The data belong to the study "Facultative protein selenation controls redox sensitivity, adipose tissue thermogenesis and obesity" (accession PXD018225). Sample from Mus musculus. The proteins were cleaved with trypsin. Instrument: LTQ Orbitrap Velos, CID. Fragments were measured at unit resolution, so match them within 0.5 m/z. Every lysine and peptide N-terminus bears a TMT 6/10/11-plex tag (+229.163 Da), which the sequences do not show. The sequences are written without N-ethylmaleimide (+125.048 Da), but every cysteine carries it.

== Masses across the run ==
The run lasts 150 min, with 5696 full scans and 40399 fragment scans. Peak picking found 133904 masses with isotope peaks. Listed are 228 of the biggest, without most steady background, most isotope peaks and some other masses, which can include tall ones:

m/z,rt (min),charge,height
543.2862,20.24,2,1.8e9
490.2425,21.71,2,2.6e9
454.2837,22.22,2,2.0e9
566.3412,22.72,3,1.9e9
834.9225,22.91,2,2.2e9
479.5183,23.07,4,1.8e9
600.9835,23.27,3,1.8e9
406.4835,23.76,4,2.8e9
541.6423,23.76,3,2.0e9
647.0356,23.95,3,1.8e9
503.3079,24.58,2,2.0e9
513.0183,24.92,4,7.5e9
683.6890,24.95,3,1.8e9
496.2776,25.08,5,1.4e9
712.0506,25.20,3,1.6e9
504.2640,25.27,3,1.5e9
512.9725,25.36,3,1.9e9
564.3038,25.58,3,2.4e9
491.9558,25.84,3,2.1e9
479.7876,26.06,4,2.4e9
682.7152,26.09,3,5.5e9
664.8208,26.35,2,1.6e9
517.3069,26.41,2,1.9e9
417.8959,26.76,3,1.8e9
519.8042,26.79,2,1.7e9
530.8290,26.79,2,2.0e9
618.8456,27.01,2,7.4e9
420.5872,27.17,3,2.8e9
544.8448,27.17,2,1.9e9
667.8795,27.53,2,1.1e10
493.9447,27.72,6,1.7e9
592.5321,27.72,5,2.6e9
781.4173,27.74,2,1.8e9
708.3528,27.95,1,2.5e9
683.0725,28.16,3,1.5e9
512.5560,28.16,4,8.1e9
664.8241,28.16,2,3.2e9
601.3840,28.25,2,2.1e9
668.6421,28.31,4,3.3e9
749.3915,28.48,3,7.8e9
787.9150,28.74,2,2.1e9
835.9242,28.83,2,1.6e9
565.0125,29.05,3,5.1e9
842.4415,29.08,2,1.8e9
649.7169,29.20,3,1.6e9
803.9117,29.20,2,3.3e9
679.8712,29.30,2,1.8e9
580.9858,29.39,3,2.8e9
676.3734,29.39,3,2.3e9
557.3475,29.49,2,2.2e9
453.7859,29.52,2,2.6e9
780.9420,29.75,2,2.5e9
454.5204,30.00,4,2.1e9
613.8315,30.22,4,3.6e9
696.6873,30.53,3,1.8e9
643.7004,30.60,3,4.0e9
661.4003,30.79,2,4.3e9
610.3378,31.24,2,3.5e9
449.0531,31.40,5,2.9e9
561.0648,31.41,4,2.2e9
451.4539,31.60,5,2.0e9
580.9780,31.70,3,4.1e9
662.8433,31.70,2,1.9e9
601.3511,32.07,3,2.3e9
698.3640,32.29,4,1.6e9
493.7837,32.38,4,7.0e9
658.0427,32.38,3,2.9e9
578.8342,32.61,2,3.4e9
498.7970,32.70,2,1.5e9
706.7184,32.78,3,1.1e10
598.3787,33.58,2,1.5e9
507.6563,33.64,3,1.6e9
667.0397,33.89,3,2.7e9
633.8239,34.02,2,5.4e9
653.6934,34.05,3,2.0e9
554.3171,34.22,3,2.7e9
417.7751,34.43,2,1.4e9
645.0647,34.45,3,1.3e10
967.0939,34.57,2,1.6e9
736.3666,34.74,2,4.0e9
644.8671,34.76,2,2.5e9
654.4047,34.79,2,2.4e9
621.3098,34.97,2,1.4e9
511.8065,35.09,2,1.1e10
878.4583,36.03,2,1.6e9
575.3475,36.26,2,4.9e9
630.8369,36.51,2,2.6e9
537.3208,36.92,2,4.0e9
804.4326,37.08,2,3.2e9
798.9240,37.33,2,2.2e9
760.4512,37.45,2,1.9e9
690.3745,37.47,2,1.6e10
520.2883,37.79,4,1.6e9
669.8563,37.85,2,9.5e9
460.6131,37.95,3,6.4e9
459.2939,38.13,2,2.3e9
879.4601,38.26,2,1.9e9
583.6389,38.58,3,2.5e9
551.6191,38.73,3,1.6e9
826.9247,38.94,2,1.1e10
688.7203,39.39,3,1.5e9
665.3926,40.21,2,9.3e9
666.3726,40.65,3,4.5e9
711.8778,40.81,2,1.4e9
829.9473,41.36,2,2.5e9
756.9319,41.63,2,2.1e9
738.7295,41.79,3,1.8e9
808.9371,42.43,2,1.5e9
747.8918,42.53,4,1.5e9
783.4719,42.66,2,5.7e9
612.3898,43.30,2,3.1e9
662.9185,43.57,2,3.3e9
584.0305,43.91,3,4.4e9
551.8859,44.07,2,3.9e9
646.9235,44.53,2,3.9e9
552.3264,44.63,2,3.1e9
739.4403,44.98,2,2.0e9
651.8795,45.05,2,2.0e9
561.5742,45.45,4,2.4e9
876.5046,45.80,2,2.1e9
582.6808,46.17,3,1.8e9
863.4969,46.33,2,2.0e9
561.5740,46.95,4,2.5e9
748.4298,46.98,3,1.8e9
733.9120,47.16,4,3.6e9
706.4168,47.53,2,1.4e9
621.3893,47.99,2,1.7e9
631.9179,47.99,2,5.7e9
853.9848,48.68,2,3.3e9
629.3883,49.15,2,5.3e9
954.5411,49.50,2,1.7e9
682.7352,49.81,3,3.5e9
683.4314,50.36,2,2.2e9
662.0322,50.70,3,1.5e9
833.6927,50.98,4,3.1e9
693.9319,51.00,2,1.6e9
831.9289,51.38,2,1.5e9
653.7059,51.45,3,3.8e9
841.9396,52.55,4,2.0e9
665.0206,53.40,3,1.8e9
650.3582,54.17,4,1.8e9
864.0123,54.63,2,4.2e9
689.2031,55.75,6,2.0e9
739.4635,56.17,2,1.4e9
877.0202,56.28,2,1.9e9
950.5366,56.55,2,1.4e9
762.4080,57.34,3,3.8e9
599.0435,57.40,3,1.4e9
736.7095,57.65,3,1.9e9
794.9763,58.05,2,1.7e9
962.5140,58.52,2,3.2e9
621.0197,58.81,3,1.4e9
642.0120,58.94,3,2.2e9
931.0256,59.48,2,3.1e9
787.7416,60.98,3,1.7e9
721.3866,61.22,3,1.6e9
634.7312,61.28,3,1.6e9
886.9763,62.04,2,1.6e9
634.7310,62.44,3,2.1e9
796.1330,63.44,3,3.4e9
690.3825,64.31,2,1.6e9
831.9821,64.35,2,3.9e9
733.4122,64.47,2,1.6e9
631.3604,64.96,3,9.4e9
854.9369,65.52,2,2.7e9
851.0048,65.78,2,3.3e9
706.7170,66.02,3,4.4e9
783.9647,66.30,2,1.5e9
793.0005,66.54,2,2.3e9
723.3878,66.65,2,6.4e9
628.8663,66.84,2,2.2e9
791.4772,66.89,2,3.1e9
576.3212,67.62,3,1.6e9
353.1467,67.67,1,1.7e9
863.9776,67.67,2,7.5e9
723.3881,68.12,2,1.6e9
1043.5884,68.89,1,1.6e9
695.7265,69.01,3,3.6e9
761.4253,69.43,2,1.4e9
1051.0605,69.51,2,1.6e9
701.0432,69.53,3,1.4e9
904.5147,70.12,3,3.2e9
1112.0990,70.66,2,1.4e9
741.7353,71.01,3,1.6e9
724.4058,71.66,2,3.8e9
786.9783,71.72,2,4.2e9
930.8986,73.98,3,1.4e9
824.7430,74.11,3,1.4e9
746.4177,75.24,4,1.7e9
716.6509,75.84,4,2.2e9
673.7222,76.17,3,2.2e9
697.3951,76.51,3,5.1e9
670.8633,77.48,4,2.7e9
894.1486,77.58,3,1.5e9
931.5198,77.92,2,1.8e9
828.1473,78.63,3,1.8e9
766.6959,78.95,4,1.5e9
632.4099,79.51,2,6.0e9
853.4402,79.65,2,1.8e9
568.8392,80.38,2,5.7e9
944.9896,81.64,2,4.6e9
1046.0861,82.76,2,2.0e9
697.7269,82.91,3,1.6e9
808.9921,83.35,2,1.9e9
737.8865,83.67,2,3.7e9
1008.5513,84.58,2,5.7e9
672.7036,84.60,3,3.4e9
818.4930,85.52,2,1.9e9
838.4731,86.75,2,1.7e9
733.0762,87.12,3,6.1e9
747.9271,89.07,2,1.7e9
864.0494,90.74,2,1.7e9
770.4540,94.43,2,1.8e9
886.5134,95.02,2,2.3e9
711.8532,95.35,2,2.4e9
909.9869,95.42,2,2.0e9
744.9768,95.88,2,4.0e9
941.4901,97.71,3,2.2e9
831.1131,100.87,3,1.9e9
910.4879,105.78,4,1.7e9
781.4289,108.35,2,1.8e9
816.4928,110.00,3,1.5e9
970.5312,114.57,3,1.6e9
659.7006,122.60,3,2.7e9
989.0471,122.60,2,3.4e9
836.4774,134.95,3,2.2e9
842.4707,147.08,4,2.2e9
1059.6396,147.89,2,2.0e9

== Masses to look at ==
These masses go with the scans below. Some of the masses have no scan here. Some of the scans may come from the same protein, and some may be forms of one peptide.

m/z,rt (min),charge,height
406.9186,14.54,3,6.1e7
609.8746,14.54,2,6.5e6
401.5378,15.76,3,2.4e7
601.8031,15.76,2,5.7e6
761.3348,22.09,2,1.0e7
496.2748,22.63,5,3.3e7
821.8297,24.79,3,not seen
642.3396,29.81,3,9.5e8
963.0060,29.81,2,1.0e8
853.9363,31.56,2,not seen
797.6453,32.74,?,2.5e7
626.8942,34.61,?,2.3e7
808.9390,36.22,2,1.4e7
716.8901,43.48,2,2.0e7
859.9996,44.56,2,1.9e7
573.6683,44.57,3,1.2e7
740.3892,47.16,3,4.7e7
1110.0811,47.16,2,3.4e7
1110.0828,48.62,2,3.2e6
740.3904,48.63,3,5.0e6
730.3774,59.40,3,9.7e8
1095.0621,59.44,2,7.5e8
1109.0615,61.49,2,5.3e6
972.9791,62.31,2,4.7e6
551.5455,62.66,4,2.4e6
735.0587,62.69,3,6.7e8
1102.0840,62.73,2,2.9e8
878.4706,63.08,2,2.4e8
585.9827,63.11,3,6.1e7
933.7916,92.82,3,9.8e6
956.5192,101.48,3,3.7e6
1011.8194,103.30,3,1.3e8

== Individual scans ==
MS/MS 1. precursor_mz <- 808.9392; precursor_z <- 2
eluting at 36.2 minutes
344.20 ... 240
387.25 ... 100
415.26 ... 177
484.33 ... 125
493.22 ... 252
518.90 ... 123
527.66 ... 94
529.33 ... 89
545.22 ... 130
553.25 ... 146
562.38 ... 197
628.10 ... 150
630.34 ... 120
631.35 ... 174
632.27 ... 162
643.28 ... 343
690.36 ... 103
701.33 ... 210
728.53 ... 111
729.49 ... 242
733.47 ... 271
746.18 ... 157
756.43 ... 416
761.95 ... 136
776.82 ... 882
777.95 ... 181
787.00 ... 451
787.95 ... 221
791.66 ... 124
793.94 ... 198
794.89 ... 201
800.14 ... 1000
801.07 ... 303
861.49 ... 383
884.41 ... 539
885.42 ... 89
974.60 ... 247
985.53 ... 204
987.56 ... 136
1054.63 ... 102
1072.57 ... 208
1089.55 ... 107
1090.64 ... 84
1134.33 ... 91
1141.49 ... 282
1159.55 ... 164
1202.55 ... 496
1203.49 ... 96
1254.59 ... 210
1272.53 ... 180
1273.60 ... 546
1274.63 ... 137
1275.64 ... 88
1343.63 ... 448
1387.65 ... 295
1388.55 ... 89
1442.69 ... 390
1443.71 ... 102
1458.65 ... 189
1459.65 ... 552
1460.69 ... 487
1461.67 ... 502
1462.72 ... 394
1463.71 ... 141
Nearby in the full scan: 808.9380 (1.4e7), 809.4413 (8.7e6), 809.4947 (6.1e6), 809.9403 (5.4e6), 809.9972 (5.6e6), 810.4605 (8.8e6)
Likeliest peptide: NACLQTSSLAVR - 99%
Ions assigned: b1 at 344.20, a2 at 387.25, b2 at 415.26, y5 at 545.22, b3 at 643.28, y7 at 733.47, b4 at 756.43, parent-H2O^2+ at 800.14, y8 at 861.49, b5 at 884.41, b5 iso1 at 885.42, y9 at 974.60, b6 at 985.53, b7 at 1072.57, b8-H2O at 1141.49, b8 at 1159.55, y10 at 1202.55, y10 iso1 at 1203.49, b9-H2O at 1254.59, b9 at 1272.53, y11 at 1273.60, y11 iso1 at 1274.63, b10 at 1343.63, b11 at 1442.69, b11 iso1 at 1443.71

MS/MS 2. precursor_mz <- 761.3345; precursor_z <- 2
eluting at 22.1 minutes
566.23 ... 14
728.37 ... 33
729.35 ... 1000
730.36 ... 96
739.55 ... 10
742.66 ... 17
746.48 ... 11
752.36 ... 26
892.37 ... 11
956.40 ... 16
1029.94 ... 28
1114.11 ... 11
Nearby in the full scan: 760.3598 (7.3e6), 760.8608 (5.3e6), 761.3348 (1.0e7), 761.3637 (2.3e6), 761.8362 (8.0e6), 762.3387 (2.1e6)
Likeliest peptide: GEYTM(ox)EYCR - 60%; none of these - 40%
Ions assigned: y3 at 566.23, parent-H2O^2+ at 752.36, b6 at 956.40

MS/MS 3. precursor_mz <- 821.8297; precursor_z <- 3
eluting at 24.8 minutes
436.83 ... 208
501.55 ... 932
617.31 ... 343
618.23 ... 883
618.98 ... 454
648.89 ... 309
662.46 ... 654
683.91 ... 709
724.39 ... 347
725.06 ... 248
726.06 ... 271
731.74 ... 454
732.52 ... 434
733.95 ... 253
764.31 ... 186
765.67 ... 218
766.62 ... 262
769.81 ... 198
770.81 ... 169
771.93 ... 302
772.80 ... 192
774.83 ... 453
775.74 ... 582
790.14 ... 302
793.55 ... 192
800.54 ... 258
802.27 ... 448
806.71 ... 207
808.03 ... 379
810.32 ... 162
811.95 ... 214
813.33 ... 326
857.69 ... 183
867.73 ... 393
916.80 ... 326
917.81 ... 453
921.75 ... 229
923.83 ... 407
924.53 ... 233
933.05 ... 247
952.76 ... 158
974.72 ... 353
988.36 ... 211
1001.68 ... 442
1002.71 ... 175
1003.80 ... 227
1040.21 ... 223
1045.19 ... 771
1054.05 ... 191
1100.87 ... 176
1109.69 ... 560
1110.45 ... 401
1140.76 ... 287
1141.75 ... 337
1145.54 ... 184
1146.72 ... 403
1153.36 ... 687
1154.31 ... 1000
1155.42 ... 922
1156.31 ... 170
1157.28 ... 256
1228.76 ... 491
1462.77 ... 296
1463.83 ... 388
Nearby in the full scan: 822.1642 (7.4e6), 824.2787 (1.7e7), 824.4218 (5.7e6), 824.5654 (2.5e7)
Likeliest peptide: RKEEPPQPQLANGALK - 99%
Ions assigned: b3^2+ at 436.83, b4^2+ at 501.55, y4 at 617.31, b7^2+ at 662.46, y5 or y12^2+ at 731.74, b9^2+ at 774.83, b12^2+ at 924.53, b13^2+ at 952.76, b14^2+ at 988.36, b4 at 1001.68, b4 iso1 at 1002.71, y9 at 1140.76, y12 at 1462.77

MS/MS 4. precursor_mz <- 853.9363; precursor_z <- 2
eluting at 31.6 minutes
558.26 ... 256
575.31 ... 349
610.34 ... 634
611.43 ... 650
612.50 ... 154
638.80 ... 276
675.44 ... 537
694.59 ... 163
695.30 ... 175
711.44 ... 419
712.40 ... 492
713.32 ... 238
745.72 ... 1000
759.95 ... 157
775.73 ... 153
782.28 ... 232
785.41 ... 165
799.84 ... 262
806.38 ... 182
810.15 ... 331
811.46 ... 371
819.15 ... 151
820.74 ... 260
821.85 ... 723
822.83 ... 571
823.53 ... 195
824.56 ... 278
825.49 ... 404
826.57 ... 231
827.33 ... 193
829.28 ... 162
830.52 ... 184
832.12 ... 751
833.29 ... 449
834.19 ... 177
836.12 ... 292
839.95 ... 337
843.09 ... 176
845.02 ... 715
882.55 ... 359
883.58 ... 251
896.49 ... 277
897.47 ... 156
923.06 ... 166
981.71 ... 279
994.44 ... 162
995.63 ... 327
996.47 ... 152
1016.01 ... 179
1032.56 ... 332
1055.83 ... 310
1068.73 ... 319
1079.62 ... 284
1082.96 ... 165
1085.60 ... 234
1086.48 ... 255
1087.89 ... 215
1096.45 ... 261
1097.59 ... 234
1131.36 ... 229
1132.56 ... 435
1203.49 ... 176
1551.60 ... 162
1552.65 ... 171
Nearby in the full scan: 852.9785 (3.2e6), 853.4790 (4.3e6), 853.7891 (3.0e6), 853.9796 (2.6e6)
Likeliest peptide: VMDAALSDGNVETR - 90%
Ions assigned: b3 at 575.31, y6 at 675.44, b6 at 830.52, parent-H2O^2+ at 845.02, b8 at 1032.56, y11 at 1132.56, b10 at 1203.49

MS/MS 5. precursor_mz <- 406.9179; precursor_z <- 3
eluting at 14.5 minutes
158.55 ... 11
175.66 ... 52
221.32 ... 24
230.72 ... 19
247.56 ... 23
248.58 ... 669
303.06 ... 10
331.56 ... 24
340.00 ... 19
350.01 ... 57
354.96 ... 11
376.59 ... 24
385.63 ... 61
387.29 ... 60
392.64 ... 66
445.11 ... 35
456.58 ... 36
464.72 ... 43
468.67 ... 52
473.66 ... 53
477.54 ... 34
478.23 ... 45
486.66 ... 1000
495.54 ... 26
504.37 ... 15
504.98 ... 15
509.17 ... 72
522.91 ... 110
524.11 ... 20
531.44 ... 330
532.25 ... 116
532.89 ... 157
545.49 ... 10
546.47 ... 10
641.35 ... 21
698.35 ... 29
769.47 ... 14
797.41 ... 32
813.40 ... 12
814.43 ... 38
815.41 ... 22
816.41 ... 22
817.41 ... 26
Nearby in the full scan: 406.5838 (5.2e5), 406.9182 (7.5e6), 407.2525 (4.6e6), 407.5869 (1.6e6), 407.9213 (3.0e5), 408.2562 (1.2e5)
Likeliest peptide: THLVAHRR - 90%
Ions assigned: b7^2+ at 522.91

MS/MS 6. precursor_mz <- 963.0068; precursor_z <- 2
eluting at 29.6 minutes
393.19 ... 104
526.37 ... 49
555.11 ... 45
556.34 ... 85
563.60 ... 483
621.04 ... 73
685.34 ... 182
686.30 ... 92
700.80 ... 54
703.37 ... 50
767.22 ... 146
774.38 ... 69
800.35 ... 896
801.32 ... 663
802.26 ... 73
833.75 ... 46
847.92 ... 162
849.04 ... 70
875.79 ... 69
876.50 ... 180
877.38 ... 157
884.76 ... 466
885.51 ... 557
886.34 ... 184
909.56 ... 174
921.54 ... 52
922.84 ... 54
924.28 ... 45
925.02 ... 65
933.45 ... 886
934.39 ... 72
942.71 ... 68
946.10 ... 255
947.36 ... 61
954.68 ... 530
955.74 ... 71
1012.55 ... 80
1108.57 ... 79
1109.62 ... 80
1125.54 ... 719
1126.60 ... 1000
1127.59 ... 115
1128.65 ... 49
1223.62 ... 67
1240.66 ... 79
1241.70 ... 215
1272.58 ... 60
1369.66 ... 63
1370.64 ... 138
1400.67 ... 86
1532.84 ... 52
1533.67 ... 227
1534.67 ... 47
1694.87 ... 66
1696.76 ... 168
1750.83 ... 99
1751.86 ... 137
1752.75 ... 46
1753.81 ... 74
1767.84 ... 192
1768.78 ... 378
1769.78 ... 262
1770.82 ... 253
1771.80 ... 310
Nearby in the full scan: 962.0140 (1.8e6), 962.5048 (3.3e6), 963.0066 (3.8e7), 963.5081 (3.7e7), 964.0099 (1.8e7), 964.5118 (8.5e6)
Likeliest peptide: YYEDNKQFFGR - 99%
Ions assigned: b1 at 393.19, y4 at 526.37, b2 at 556.34, y7^2+ at 563.60, y8^2+ at 621.04, b3 at 685.34, b3 iso1 at 686.30, y10^2+ at 767.22, b4 at 800.35, y7-NH3 at 1108.57, y7 at 1125.54, y8-NH3 at 1223.62, y8 at 1240.66, y9 at 1369.66, y10 at 1532.84, b10 at 1750.83

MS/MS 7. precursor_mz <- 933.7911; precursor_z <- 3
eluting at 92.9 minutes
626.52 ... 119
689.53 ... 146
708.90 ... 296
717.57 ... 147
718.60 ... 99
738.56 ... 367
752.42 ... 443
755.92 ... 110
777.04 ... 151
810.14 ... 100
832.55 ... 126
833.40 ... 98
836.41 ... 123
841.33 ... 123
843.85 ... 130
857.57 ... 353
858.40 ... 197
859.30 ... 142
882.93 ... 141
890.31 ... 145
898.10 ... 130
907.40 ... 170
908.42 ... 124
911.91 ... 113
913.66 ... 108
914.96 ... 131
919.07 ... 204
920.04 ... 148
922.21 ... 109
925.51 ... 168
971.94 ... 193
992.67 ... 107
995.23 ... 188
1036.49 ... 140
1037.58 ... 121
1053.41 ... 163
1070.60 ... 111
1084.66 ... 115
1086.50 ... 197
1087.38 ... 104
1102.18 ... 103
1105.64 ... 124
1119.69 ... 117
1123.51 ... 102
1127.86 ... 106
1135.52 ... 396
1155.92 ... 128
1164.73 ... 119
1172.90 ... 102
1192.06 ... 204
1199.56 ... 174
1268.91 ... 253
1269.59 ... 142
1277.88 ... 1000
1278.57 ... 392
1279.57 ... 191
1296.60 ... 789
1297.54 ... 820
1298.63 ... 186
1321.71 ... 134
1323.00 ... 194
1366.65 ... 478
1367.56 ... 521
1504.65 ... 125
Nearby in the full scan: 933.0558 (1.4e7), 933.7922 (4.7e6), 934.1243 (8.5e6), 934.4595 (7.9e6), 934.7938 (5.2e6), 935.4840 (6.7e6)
Likeliest peptide: MEAAGFTVSGADHPICPVMLGDAR - 99%
Ions assigned: y12^2+ at 717.57, b13^2+ at 752.42, b6 at 836.41, b15^2+ at 857.57, y8 at 858.40, b16^2+ at 971.94, b8 at 1036.49, y20^2+ at 1084.66, y9 at 1086.50, y9 iso1 at 1087.38, b9 at 1123.51, b19^2+ at 1135.52, b20^2+ at 1192.06, y10 at 1199.56, b22^2+ at 1277.88, y11-H2O at 1278.57, y11 at 1296.60, b12 at 1366.65

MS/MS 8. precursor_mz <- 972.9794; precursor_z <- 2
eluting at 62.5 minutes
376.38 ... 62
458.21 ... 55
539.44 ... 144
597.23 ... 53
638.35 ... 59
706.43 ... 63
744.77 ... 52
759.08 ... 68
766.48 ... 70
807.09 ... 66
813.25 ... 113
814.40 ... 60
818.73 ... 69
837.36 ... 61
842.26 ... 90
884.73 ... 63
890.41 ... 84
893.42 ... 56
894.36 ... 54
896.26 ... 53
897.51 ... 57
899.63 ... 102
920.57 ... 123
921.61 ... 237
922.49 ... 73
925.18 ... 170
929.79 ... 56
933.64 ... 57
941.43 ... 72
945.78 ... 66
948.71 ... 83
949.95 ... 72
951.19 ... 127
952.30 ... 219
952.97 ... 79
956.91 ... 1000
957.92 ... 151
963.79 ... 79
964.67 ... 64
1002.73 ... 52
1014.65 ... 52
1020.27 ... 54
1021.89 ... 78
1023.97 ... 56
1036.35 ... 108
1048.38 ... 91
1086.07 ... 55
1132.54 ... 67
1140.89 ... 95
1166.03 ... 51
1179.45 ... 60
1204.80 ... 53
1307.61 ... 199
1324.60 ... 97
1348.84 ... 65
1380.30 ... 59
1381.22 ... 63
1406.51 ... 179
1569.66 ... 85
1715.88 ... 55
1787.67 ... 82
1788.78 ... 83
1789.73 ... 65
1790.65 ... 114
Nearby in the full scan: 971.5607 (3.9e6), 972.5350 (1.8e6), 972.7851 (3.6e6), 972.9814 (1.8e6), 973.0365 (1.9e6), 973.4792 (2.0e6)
Likeliest peptide: CYCQAMQVYK - 99%
Ions assigned: y1 at 376.38, b1 at 458.21, y2 at 539.44, y3 at 638.35, y4 at 766.48, y5 at 897.51, b5 at 1048.38, b6 at 1179.45, b7 at 1307.61, y8 at 1324.60, b8 at 1406.51, b9 at 1569.66

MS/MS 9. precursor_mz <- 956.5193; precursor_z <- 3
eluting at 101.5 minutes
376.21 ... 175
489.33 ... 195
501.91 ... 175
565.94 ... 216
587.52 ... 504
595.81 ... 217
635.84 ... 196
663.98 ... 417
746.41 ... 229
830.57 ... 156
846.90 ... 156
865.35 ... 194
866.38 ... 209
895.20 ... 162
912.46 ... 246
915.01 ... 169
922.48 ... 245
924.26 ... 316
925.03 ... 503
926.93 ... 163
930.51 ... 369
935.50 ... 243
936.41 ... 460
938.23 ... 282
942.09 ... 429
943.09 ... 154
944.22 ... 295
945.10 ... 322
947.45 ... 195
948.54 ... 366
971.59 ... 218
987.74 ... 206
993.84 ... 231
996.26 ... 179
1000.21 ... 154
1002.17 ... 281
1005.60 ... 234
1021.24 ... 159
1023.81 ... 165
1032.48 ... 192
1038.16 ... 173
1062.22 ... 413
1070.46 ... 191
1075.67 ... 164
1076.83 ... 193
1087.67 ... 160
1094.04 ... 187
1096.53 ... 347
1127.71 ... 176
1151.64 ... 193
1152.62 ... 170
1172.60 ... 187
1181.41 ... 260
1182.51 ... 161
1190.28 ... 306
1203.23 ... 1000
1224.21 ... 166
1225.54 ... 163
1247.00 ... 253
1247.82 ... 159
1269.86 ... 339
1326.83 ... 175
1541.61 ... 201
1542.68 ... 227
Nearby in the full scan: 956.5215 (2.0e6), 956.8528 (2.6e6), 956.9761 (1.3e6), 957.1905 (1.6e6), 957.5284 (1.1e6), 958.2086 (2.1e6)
Likeliest peptide: no reliable match

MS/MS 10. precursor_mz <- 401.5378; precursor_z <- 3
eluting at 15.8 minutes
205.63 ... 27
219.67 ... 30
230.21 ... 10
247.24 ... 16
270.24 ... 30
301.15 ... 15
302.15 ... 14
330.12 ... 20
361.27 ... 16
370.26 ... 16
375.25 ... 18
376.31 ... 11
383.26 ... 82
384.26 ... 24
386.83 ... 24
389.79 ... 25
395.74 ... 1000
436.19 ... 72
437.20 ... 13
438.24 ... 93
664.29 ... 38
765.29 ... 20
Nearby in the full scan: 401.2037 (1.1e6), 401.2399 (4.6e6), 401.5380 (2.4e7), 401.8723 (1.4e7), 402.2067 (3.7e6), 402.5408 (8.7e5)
Likeliest peptide: AHTCFNR - 98%
Ions assigned: b2^2+ at 219.67, b3^2+ at 270.24, b1 at 301.15, y5^2+ at 383.26, parent-H2O^3+ at 395.74, y3 at 436.19, y3 iso1 at 437.20, b2 at 438.24, y4 at 664.29, y5 at 765.29

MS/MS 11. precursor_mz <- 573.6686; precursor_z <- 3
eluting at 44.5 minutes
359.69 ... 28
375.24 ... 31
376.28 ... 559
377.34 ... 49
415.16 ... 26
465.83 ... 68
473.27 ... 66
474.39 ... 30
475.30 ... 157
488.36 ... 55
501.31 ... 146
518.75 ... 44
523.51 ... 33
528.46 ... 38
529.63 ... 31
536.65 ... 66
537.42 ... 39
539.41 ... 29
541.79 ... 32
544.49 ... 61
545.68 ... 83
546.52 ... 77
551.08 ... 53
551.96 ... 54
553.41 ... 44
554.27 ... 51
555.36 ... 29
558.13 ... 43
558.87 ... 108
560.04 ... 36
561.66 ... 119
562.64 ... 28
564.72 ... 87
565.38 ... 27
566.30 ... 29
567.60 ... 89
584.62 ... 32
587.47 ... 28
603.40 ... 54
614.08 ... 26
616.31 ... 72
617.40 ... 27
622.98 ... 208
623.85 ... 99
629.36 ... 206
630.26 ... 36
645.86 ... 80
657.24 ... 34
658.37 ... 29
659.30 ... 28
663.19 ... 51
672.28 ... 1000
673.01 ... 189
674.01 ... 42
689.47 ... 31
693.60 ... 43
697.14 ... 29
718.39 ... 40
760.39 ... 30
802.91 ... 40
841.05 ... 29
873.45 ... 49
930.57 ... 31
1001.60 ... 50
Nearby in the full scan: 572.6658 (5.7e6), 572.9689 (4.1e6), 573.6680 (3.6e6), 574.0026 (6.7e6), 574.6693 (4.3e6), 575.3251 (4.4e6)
Likeliest peptide: ANITPFGADQVK - 99%
Ions assigned: y1 at 376.28, y1 iso1 at 377.34, y2 at 475.30, b8^2+ at 501.31, b3 at 528.46, y8^2+ at 545.68, b9^2+ at 558.87, y3 at 603.40, b10^2+ at 622.98, b4 at 629.36, b4 iso1 at 630.26, b11^2+ at 672.28, y4 at 718.39, b6 at 873.45, b7 at 930.57, b8 at 1001.60

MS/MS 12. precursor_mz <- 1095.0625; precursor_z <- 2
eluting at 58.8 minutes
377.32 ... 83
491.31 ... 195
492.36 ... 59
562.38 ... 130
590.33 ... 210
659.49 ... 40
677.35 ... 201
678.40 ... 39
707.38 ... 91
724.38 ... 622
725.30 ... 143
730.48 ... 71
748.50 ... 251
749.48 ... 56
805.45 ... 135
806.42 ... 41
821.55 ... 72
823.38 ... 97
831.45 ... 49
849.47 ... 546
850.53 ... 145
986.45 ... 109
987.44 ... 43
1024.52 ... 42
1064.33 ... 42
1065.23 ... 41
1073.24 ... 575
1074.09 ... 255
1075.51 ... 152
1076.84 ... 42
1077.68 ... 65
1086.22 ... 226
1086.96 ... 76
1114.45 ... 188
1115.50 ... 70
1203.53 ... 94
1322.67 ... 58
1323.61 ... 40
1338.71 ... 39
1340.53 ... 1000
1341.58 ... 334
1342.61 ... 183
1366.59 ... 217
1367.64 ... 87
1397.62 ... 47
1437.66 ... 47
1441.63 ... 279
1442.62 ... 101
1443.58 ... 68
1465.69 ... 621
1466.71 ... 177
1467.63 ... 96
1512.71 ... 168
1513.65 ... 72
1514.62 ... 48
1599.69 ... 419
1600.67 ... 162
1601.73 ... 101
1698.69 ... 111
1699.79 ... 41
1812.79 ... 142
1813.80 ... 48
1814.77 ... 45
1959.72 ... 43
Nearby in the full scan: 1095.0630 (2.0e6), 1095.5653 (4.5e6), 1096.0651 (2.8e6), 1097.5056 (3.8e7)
Likeliest peptide: FNVSATPEQYVPYSTTR - 99%
Ions assigned: b1 or y3 at 377.32, b2 at 491.31, b2 iso1 at 492.36, a3 at 562.38, b3 at 590.33, b4-H2O at 659.49, b4 at 677.35, b4 iso1 at 678.40, y6-NH3 at 707.38, y6 at 724.38, y6 iso1 at 725.30, b5-H2O at 730.48, b5 at 748.50, b5 iso1 at 749.48, y7-H2O at 805.45, a6 at 821.55, y7 at 823.38, b6-H2O at 831.45, b6 at 849.47, b6 iso1 at 850.53, y8 at 986.45, y8 iso1 at 987.44, b8 at 1075.51, parent-H2O^2+ at 1086.22, y9 at 1114.45, y9 iso1 at 1115.50, b9 at 1203.53, y11-H2O at 1322.67, a10 at 1338.71, y11 at 1340.53, y11 iso1 at 1341.58, b10 at 1366.59, b10 iso1 at 1367.64, a11 at 1437.66, y12 at 1441.63, y12 iso1 at 1442.62, b11 at 1465.69, b11 iso1 at 1466.71, y13 at 1512.71, y13 iso1 at 1513.65, y14 at 1599.69, y14 iso1 at 1600.67, y15 at 1698.69, y15 iso1 at 1699.79, y16 at 1812.79, y16 iso1 at 1813.80

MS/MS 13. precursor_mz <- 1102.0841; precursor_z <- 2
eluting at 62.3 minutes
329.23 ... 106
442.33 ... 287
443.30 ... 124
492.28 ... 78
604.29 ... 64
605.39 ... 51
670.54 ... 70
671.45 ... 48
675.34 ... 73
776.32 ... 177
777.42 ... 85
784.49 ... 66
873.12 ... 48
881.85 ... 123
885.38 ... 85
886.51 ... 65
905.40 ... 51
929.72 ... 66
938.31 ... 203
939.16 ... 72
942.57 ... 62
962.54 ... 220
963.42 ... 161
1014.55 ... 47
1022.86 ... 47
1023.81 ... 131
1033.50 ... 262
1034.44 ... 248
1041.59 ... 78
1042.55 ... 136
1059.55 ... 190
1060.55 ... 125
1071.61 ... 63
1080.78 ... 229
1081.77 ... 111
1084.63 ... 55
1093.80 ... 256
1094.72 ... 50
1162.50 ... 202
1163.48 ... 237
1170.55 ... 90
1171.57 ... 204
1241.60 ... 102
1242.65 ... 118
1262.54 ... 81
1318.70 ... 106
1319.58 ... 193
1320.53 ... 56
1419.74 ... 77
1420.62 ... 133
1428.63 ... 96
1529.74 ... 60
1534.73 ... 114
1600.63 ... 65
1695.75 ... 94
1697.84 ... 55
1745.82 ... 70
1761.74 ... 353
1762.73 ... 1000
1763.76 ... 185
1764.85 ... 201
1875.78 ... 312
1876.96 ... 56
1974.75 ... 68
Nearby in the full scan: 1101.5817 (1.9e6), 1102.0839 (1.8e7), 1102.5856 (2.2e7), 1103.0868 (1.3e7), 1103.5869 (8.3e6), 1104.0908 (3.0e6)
Likeliest peptide: VLPMNTGVEAGETACK - 99%
Ions assigned: b1 at 329.23, b2 at 442.33, y2 at 604.29, b4 at 670.54, y3 at 675.34, y4 at 776.32, y4 iso1 at 777.42, b5 at 784.49, y14^2+ at 881.85, b6 at 885.38, y5 at 905.40, b7 at 942.57, y6 at 962.54, y6 iso1 at 963.42, y7 at 1033.50, b8 at 1041.59, parent-NH3^2+ at 1093.80, y8 at 1162.50, b9 at 1170.55, b10 at 1241.60, y10 at 1318.70, y11 at 1419.74, y14 at 1761.74

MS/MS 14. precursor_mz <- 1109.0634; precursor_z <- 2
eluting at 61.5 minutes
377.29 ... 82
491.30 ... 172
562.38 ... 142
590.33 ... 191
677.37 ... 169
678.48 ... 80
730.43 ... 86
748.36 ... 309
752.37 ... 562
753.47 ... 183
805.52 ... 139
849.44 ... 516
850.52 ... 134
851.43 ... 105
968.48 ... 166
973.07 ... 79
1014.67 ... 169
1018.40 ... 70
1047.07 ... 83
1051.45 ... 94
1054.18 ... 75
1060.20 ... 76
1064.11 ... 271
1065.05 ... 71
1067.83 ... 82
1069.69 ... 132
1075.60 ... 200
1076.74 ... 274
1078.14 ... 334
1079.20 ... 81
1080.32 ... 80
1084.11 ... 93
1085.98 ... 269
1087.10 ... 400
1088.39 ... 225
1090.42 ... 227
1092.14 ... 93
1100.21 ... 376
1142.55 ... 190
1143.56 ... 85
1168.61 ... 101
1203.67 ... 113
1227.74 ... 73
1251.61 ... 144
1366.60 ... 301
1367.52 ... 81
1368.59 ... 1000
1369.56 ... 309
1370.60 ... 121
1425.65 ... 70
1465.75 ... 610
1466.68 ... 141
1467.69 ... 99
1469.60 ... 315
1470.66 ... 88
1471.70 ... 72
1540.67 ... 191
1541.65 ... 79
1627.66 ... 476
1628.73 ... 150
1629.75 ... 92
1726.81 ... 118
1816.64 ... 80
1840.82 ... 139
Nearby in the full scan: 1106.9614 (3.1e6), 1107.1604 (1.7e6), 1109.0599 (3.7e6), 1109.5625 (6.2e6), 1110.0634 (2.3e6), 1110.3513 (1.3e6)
Likeliest peptide: FNVSATPEQYVPYS(fo)TTR - 30%; FNVSATPEQYVPYST(fo)TR - 30%; FNVSATPEQYVPYSTT(fo)R - 30%; none of these - 10%
Localization is not certain.
Ions assigned for the leading candidate: y3 or b1 at 377.29, b2 at 491.30, a3 at 562.38, b3 at 590.33, b4 at 677.37, b4 iso1 at 678.48, b5-H2O at 730.43, b5 at 748.36, y6 at 752.37, y6 iso1 at 753.47, y14-H2O^2+ at 805.52, b6 at 849.44, b6 iso1 at 850.52, y7 at 851.43, y8 at 1014.67, b8 at 1075.60, parent-H2O^2+ at 1100.21, y9 at 1142.55, y9 iso1 at 1143.56, b9 at 1203.67, b10 at 1366.60, b10 iso1 at 1367.52, y11 at 1368.59, y11 iso1 at 1369.56, b11 at 1465.75, b11 iso1 at 1466.68, y12 at 1469.60, y12 iso1 at 1470.66, y13 at 1540.67, y13 iso1 at 1541.65, y14 at 1627.66, y14 iso1 at 1628.73, y15 at 1726.81, y16 at 1840.82

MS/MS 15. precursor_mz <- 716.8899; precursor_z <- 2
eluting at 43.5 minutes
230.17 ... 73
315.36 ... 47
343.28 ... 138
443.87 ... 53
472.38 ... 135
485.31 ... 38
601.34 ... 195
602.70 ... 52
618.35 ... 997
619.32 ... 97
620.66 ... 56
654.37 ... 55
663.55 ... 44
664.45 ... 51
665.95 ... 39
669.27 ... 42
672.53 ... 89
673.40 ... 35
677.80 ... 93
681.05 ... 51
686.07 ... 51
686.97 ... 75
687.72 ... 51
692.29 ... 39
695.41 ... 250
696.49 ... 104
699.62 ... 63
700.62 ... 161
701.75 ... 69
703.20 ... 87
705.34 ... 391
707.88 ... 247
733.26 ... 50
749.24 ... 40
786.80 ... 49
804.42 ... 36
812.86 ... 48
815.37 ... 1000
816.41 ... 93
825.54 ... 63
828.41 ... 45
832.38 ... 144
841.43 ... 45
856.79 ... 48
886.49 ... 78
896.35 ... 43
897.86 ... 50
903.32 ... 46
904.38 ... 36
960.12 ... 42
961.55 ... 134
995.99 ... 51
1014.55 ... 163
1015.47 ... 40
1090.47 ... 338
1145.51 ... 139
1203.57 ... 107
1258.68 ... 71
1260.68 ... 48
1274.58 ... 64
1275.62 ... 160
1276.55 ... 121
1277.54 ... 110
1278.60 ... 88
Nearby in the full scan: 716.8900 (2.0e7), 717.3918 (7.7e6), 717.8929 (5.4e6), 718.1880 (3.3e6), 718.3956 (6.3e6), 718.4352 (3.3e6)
Likeliest peptide: IQ(deam)EVDAQMLR - 99%
Ions assigned: a1 at 315.36, b1 at 343.28, b2 at 472.38, b3 at 601.34, y5 at 618.35, y5 iso1 at 619.32, a4 at 672.53, b4 at 700.62, b4 iso1 at 701.75, parent-H2O^2+ at 707.88, y6 at 733.26, b5 at 815.37, b5 iso1 at 816.41, y7 at 832.38, b6 at 886.49, y8 at 961.55, b7 at 1014.55, b7 iso1 at 1015.47, y9 at 1090.47, b8 at 1145.51, b9 at 1258.68

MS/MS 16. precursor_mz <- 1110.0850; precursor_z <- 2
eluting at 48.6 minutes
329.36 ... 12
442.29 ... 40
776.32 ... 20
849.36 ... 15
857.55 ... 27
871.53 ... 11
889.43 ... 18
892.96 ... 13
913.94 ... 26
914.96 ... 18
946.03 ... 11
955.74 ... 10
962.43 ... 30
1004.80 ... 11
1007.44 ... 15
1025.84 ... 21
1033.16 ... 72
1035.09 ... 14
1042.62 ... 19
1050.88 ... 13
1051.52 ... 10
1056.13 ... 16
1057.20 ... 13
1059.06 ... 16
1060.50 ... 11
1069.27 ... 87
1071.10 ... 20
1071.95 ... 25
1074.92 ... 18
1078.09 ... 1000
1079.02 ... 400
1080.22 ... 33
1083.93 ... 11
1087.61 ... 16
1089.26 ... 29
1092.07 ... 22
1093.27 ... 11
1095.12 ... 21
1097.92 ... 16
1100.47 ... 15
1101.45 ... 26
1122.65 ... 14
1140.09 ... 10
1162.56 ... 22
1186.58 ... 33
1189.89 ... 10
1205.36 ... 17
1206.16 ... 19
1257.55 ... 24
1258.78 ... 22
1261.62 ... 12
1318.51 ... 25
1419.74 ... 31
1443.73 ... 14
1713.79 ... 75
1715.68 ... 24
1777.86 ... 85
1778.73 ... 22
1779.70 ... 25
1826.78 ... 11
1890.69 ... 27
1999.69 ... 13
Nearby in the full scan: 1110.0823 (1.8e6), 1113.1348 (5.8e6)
Relative to scan 13, this peptide measures about 16.00 Da heavier. Shared peaks include scan 13's b2, y6, y8, y10 and y11. Moved by the same mass: that scan's b9 to 1186.58, b10 to 1257.55, y14 to 1777.86.
Likeliest peptide: VLPM(ox)NTGVEAGETACK - 90%
Ions assigned: b2 at 442.29, y6 at 962.43, y8 at 1162.56, b9 at 1186.58, b10 at 1257.55, y10 at 1318.51, y11 at 1419.74, b12 at 1443.73, y14 at 1777.86, y14 iso1 at 1778.73, y15 at 1890.69

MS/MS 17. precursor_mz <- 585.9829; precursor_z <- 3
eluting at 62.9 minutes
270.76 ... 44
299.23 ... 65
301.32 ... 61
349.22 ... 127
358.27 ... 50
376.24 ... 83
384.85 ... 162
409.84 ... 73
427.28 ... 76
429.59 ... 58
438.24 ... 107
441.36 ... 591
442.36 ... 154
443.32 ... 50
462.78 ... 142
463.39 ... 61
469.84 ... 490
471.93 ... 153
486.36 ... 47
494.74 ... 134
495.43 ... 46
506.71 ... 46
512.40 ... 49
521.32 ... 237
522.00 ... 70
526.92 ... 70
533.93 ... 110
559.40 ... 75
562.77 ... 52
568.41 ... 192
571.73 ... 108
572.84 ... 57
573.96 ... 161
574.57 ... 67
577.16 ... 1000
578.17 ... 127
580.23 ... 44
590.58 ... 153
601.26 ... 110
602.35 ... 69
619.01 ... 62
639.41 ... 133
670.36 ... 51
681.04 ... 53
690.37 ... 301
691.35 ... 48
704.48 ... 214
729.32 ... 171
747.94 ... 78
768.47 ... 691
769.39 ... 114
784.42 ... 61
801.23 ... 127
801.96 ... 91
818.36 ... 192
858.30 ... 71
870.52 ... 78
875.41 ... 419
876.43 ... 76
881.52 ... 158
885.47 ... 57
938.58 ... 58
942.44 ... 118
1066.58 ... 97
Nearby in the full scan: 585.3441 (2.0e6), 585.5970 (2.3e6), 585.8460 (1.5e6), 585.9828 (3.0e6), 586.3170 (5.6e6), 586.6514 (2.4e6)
Likeliest peptide: QPIAEIGQICSSR - 99%
Ions assigned: y3 at 349.22, b1 at 358.27, b5^2+ at 384.85, y6^2+ at 409.84, a2 at 427.28, y7^2+ or b2-NH3 at 438.24, b6^2+ at 441.36, b7^2+ at 469.84, y8^2+ at 494.74, b8^2+ at 533.93, y9^2+ at 559.40, b3 at 568.41, y4 at 577.16, y4 iso1 at 578.17, b9^2+ at 590.58, b4 at 639.41, y5 at 690.37, y5 iso1 at 691.35, b10^2+ at 704.48, b11^2+ at 747.94, b5 at 768.47, b5 iso1 at 769.39, y6 at 818.36, y7 at 875.41, y7 iso1 at 876.43, b6 at 881.52, b7 at 938.58, b8 at 1066.58

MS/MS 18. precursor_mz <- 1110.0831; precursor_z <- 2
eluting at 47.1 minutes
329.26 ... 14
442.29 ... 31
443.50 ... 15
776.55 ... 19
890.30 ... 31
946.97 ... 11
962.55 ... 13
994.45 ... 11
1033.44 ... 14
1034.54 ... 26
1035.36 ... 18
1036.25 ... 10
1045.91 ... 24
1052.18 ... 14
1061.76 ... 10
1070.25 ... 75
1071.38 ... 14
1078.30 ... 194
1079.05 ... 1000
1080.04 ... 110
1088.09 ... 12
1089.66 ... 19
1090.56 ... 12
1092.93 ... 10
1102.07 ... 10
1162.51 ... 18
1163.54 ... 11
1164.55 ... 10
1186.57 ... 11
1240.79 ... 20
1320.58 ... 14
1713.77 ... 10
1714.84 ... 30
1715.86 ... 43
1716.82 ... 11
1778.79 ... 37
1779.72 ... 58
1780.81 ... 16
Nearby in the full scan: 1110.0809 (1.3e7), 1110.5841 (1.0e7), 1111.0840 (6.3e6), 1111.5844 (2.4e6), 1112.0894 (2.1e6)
Likeliest peptide: VLPM(ox)NTGVEAGETACK - 90%
Ions assigned: b2 at 442.29

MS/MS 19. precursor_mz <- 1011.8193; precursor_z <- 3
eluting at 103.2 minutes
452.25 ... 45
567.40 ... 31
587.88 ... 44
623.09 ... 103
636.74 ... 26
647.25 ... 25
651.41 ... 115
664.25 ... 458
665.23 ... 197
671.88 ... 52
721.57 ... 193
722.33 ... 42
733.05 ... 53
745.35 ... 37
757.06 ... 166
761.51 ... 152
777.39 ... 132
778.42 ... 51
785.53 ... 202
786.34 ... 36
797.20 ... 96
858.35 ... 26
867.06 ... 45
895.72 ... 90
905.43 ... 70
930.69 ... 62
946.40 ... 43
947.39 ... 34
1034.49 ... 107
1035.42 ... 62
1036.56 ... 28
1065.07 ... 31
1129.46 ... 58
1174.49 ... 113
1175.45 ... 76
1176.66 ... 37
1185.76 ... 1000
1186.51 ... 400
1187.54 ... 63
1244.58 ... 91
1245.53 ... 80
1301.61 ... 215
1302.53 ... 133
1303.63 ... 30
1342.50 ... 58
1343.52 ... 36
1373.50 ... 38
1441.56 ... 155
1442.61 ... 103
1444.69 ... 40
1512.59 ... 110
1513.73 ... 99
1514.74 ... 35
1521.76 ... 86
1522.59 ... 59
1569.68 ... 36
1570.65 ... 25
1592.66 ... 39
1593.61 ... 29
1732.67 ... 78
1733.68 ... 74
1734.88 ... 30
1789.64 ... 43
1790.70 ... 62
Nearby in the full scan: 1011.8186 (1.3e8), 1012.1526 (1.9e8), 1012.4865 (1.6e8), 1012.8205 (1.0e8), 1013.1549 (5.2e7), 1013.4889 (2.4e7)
Likeliest peptide: YFYDQCPAVAGYGPIEQLPDYNR - 99%
Ions assigned: y3 at 452.25, y10^2+ at 623.09, y5-NH3 at 647.25, y11^2+ at 651.41, y5 at 664.25, y5 iso1 at 665.23, b9^2+ at 721.57, y12^2+ at 733.05, b10^2+ at 757.06, y13^2+ at 761.51, y6 at 777.39, y6 iso1 at 778.42, b11^2+ at 785.53, y14^2+ at 797.20, b12^2+ at 867.06, b13^2+ at 895.72, y7 at 905.43, y17^2+ at 930.69, b5 at 946.40, y8 at 1034.49, b16^2+ at 1065.07, b6 at 1174.49, b6 iso1 at 1175.45, b18^2+ at 1185.76, y10 at 1244.58, y10 iso1 at 1245.53, y11 at 1301.61, y11 iso1 at 1302.53, b8 at 1342.50, b8 iso1 at 1343.52, b9 at 1441.56, b9 iso1 at 1442.61, b10 at 1512.59, b10 iso1 at 1513.73, y13 at 1521.76, y13 iso1 at 1522.59, b11 at 1569.68, b11 iso1 at 1570.65, y14 at 1592.66, y14 iso1 at 1593.61, b12 at 1732.67, b12 iso1 at 1733.68, b13 at 1789.64

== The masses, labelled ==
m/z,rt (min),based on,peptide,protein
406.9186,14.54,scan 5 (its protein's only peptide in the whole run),THLVAHRR,Zfp27 (rests on one peptide)
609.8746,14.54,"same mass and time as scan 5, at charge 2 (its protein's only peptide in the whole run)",THLVAHRR,Zfp27 (rests on one peptide)
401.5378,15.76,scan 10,AHTCFNR,Nedd4l (or a close relative)
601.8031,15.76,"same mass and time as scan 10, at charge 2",AHTCFNR,Nedd4l (or a close relative)
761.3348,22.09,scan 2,GEYTM(ox)EYCR (uncertain),"Gfm1, if the peptide is right"
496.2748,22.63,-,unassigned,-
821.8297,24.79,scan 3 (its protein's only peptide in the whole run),RKEEPPQPQLANGALK,Rab5if (rests on one peptide)
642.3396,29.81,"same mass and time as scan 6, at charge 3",YYEDNKQFFGR,Ndufa12
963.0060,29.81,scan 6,YYEDNKQFFGR,Ndufa12
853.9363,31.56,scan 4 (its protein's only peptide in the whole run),VMDAALSDGNVETR,Heatr5a (rests on one peptide)
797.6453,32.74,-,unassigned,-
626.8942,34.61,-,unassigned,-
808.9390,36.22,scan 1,NACLQTSSLAVR,Scyl2
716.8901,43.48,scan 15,IQ(deam)EVDAQMLR,Uqcrc1
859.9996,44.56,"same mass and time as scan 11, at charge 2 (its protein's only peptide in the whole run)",ANITPFGADQVK,Slc15a4 (rests on one peptide)
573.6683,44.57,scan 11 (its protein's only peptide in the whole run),ANITPFGADQVK,Slc15a4 (rests on one peptide)
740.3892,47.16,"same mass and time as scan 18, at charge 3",VLPM(ox)NTGVEAGETACK,Oat
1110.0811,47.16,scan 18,VLPM(ox)NTGVEAGETACK,Oat
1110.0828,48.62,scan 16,VLPM(ox)NTGVEAGETACK,Oat
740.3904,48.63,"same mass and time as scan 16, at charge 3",VLPM(ox)NTGVEAGETACK,Oat
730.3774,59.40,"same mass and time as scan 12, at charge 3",FNVSATPEQYVPYSTTR,Ndufa12
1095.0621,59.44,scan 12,FNVSATPEQYVPYSTTR,Ndufa12
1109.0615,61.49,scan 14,FNVSATPEQYVPYS(fo)TTR (site uncertain),Ndufa12
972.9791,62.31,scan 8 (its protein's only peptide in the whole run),CYCQAMQVYK,Trappc8 (rests on one peptide)
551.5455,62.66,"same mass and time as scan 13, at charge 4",VLPMNTGVEAGETACK,Oat
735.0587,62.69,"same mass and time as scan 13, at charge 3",VLPMNTGVEAGETACK,Oat
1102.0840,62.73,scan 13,VLPMNTGVEAGETACK,Oat
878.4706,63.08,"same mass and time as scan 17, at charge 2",QPIAEIGQICSSR,Nfs1
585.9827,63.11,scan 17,QPIAEIGQICSSR,Nfs1
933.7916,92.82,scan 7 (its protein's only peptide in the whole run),MEAAGFTVSGADHPICPVMLGDAR,Gcat (rests on one peptide)
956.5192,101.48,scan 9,unassigned,-
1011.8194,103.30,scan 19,YFYDQCPAVAGYGPIEQLPDYNR,Uqcrc1

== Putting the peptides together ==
- Scans 6, 12 and 14: 2 peptides of NADH dehydrogenase [ubiquinone] 1 alpha subcomplex subunit 12 (Ndufa12, Q7TMF3). These scans cover residues 48-58 and 115-131 of its 145 residues.
- Scans 15 and 19: 2 peptides of Cytochrome b-c1 complex subunit 1, mitochondrial (Uqcrc1, Q9CZ13). These scans cover residues 433-442 and 448-470 of its 480 residues.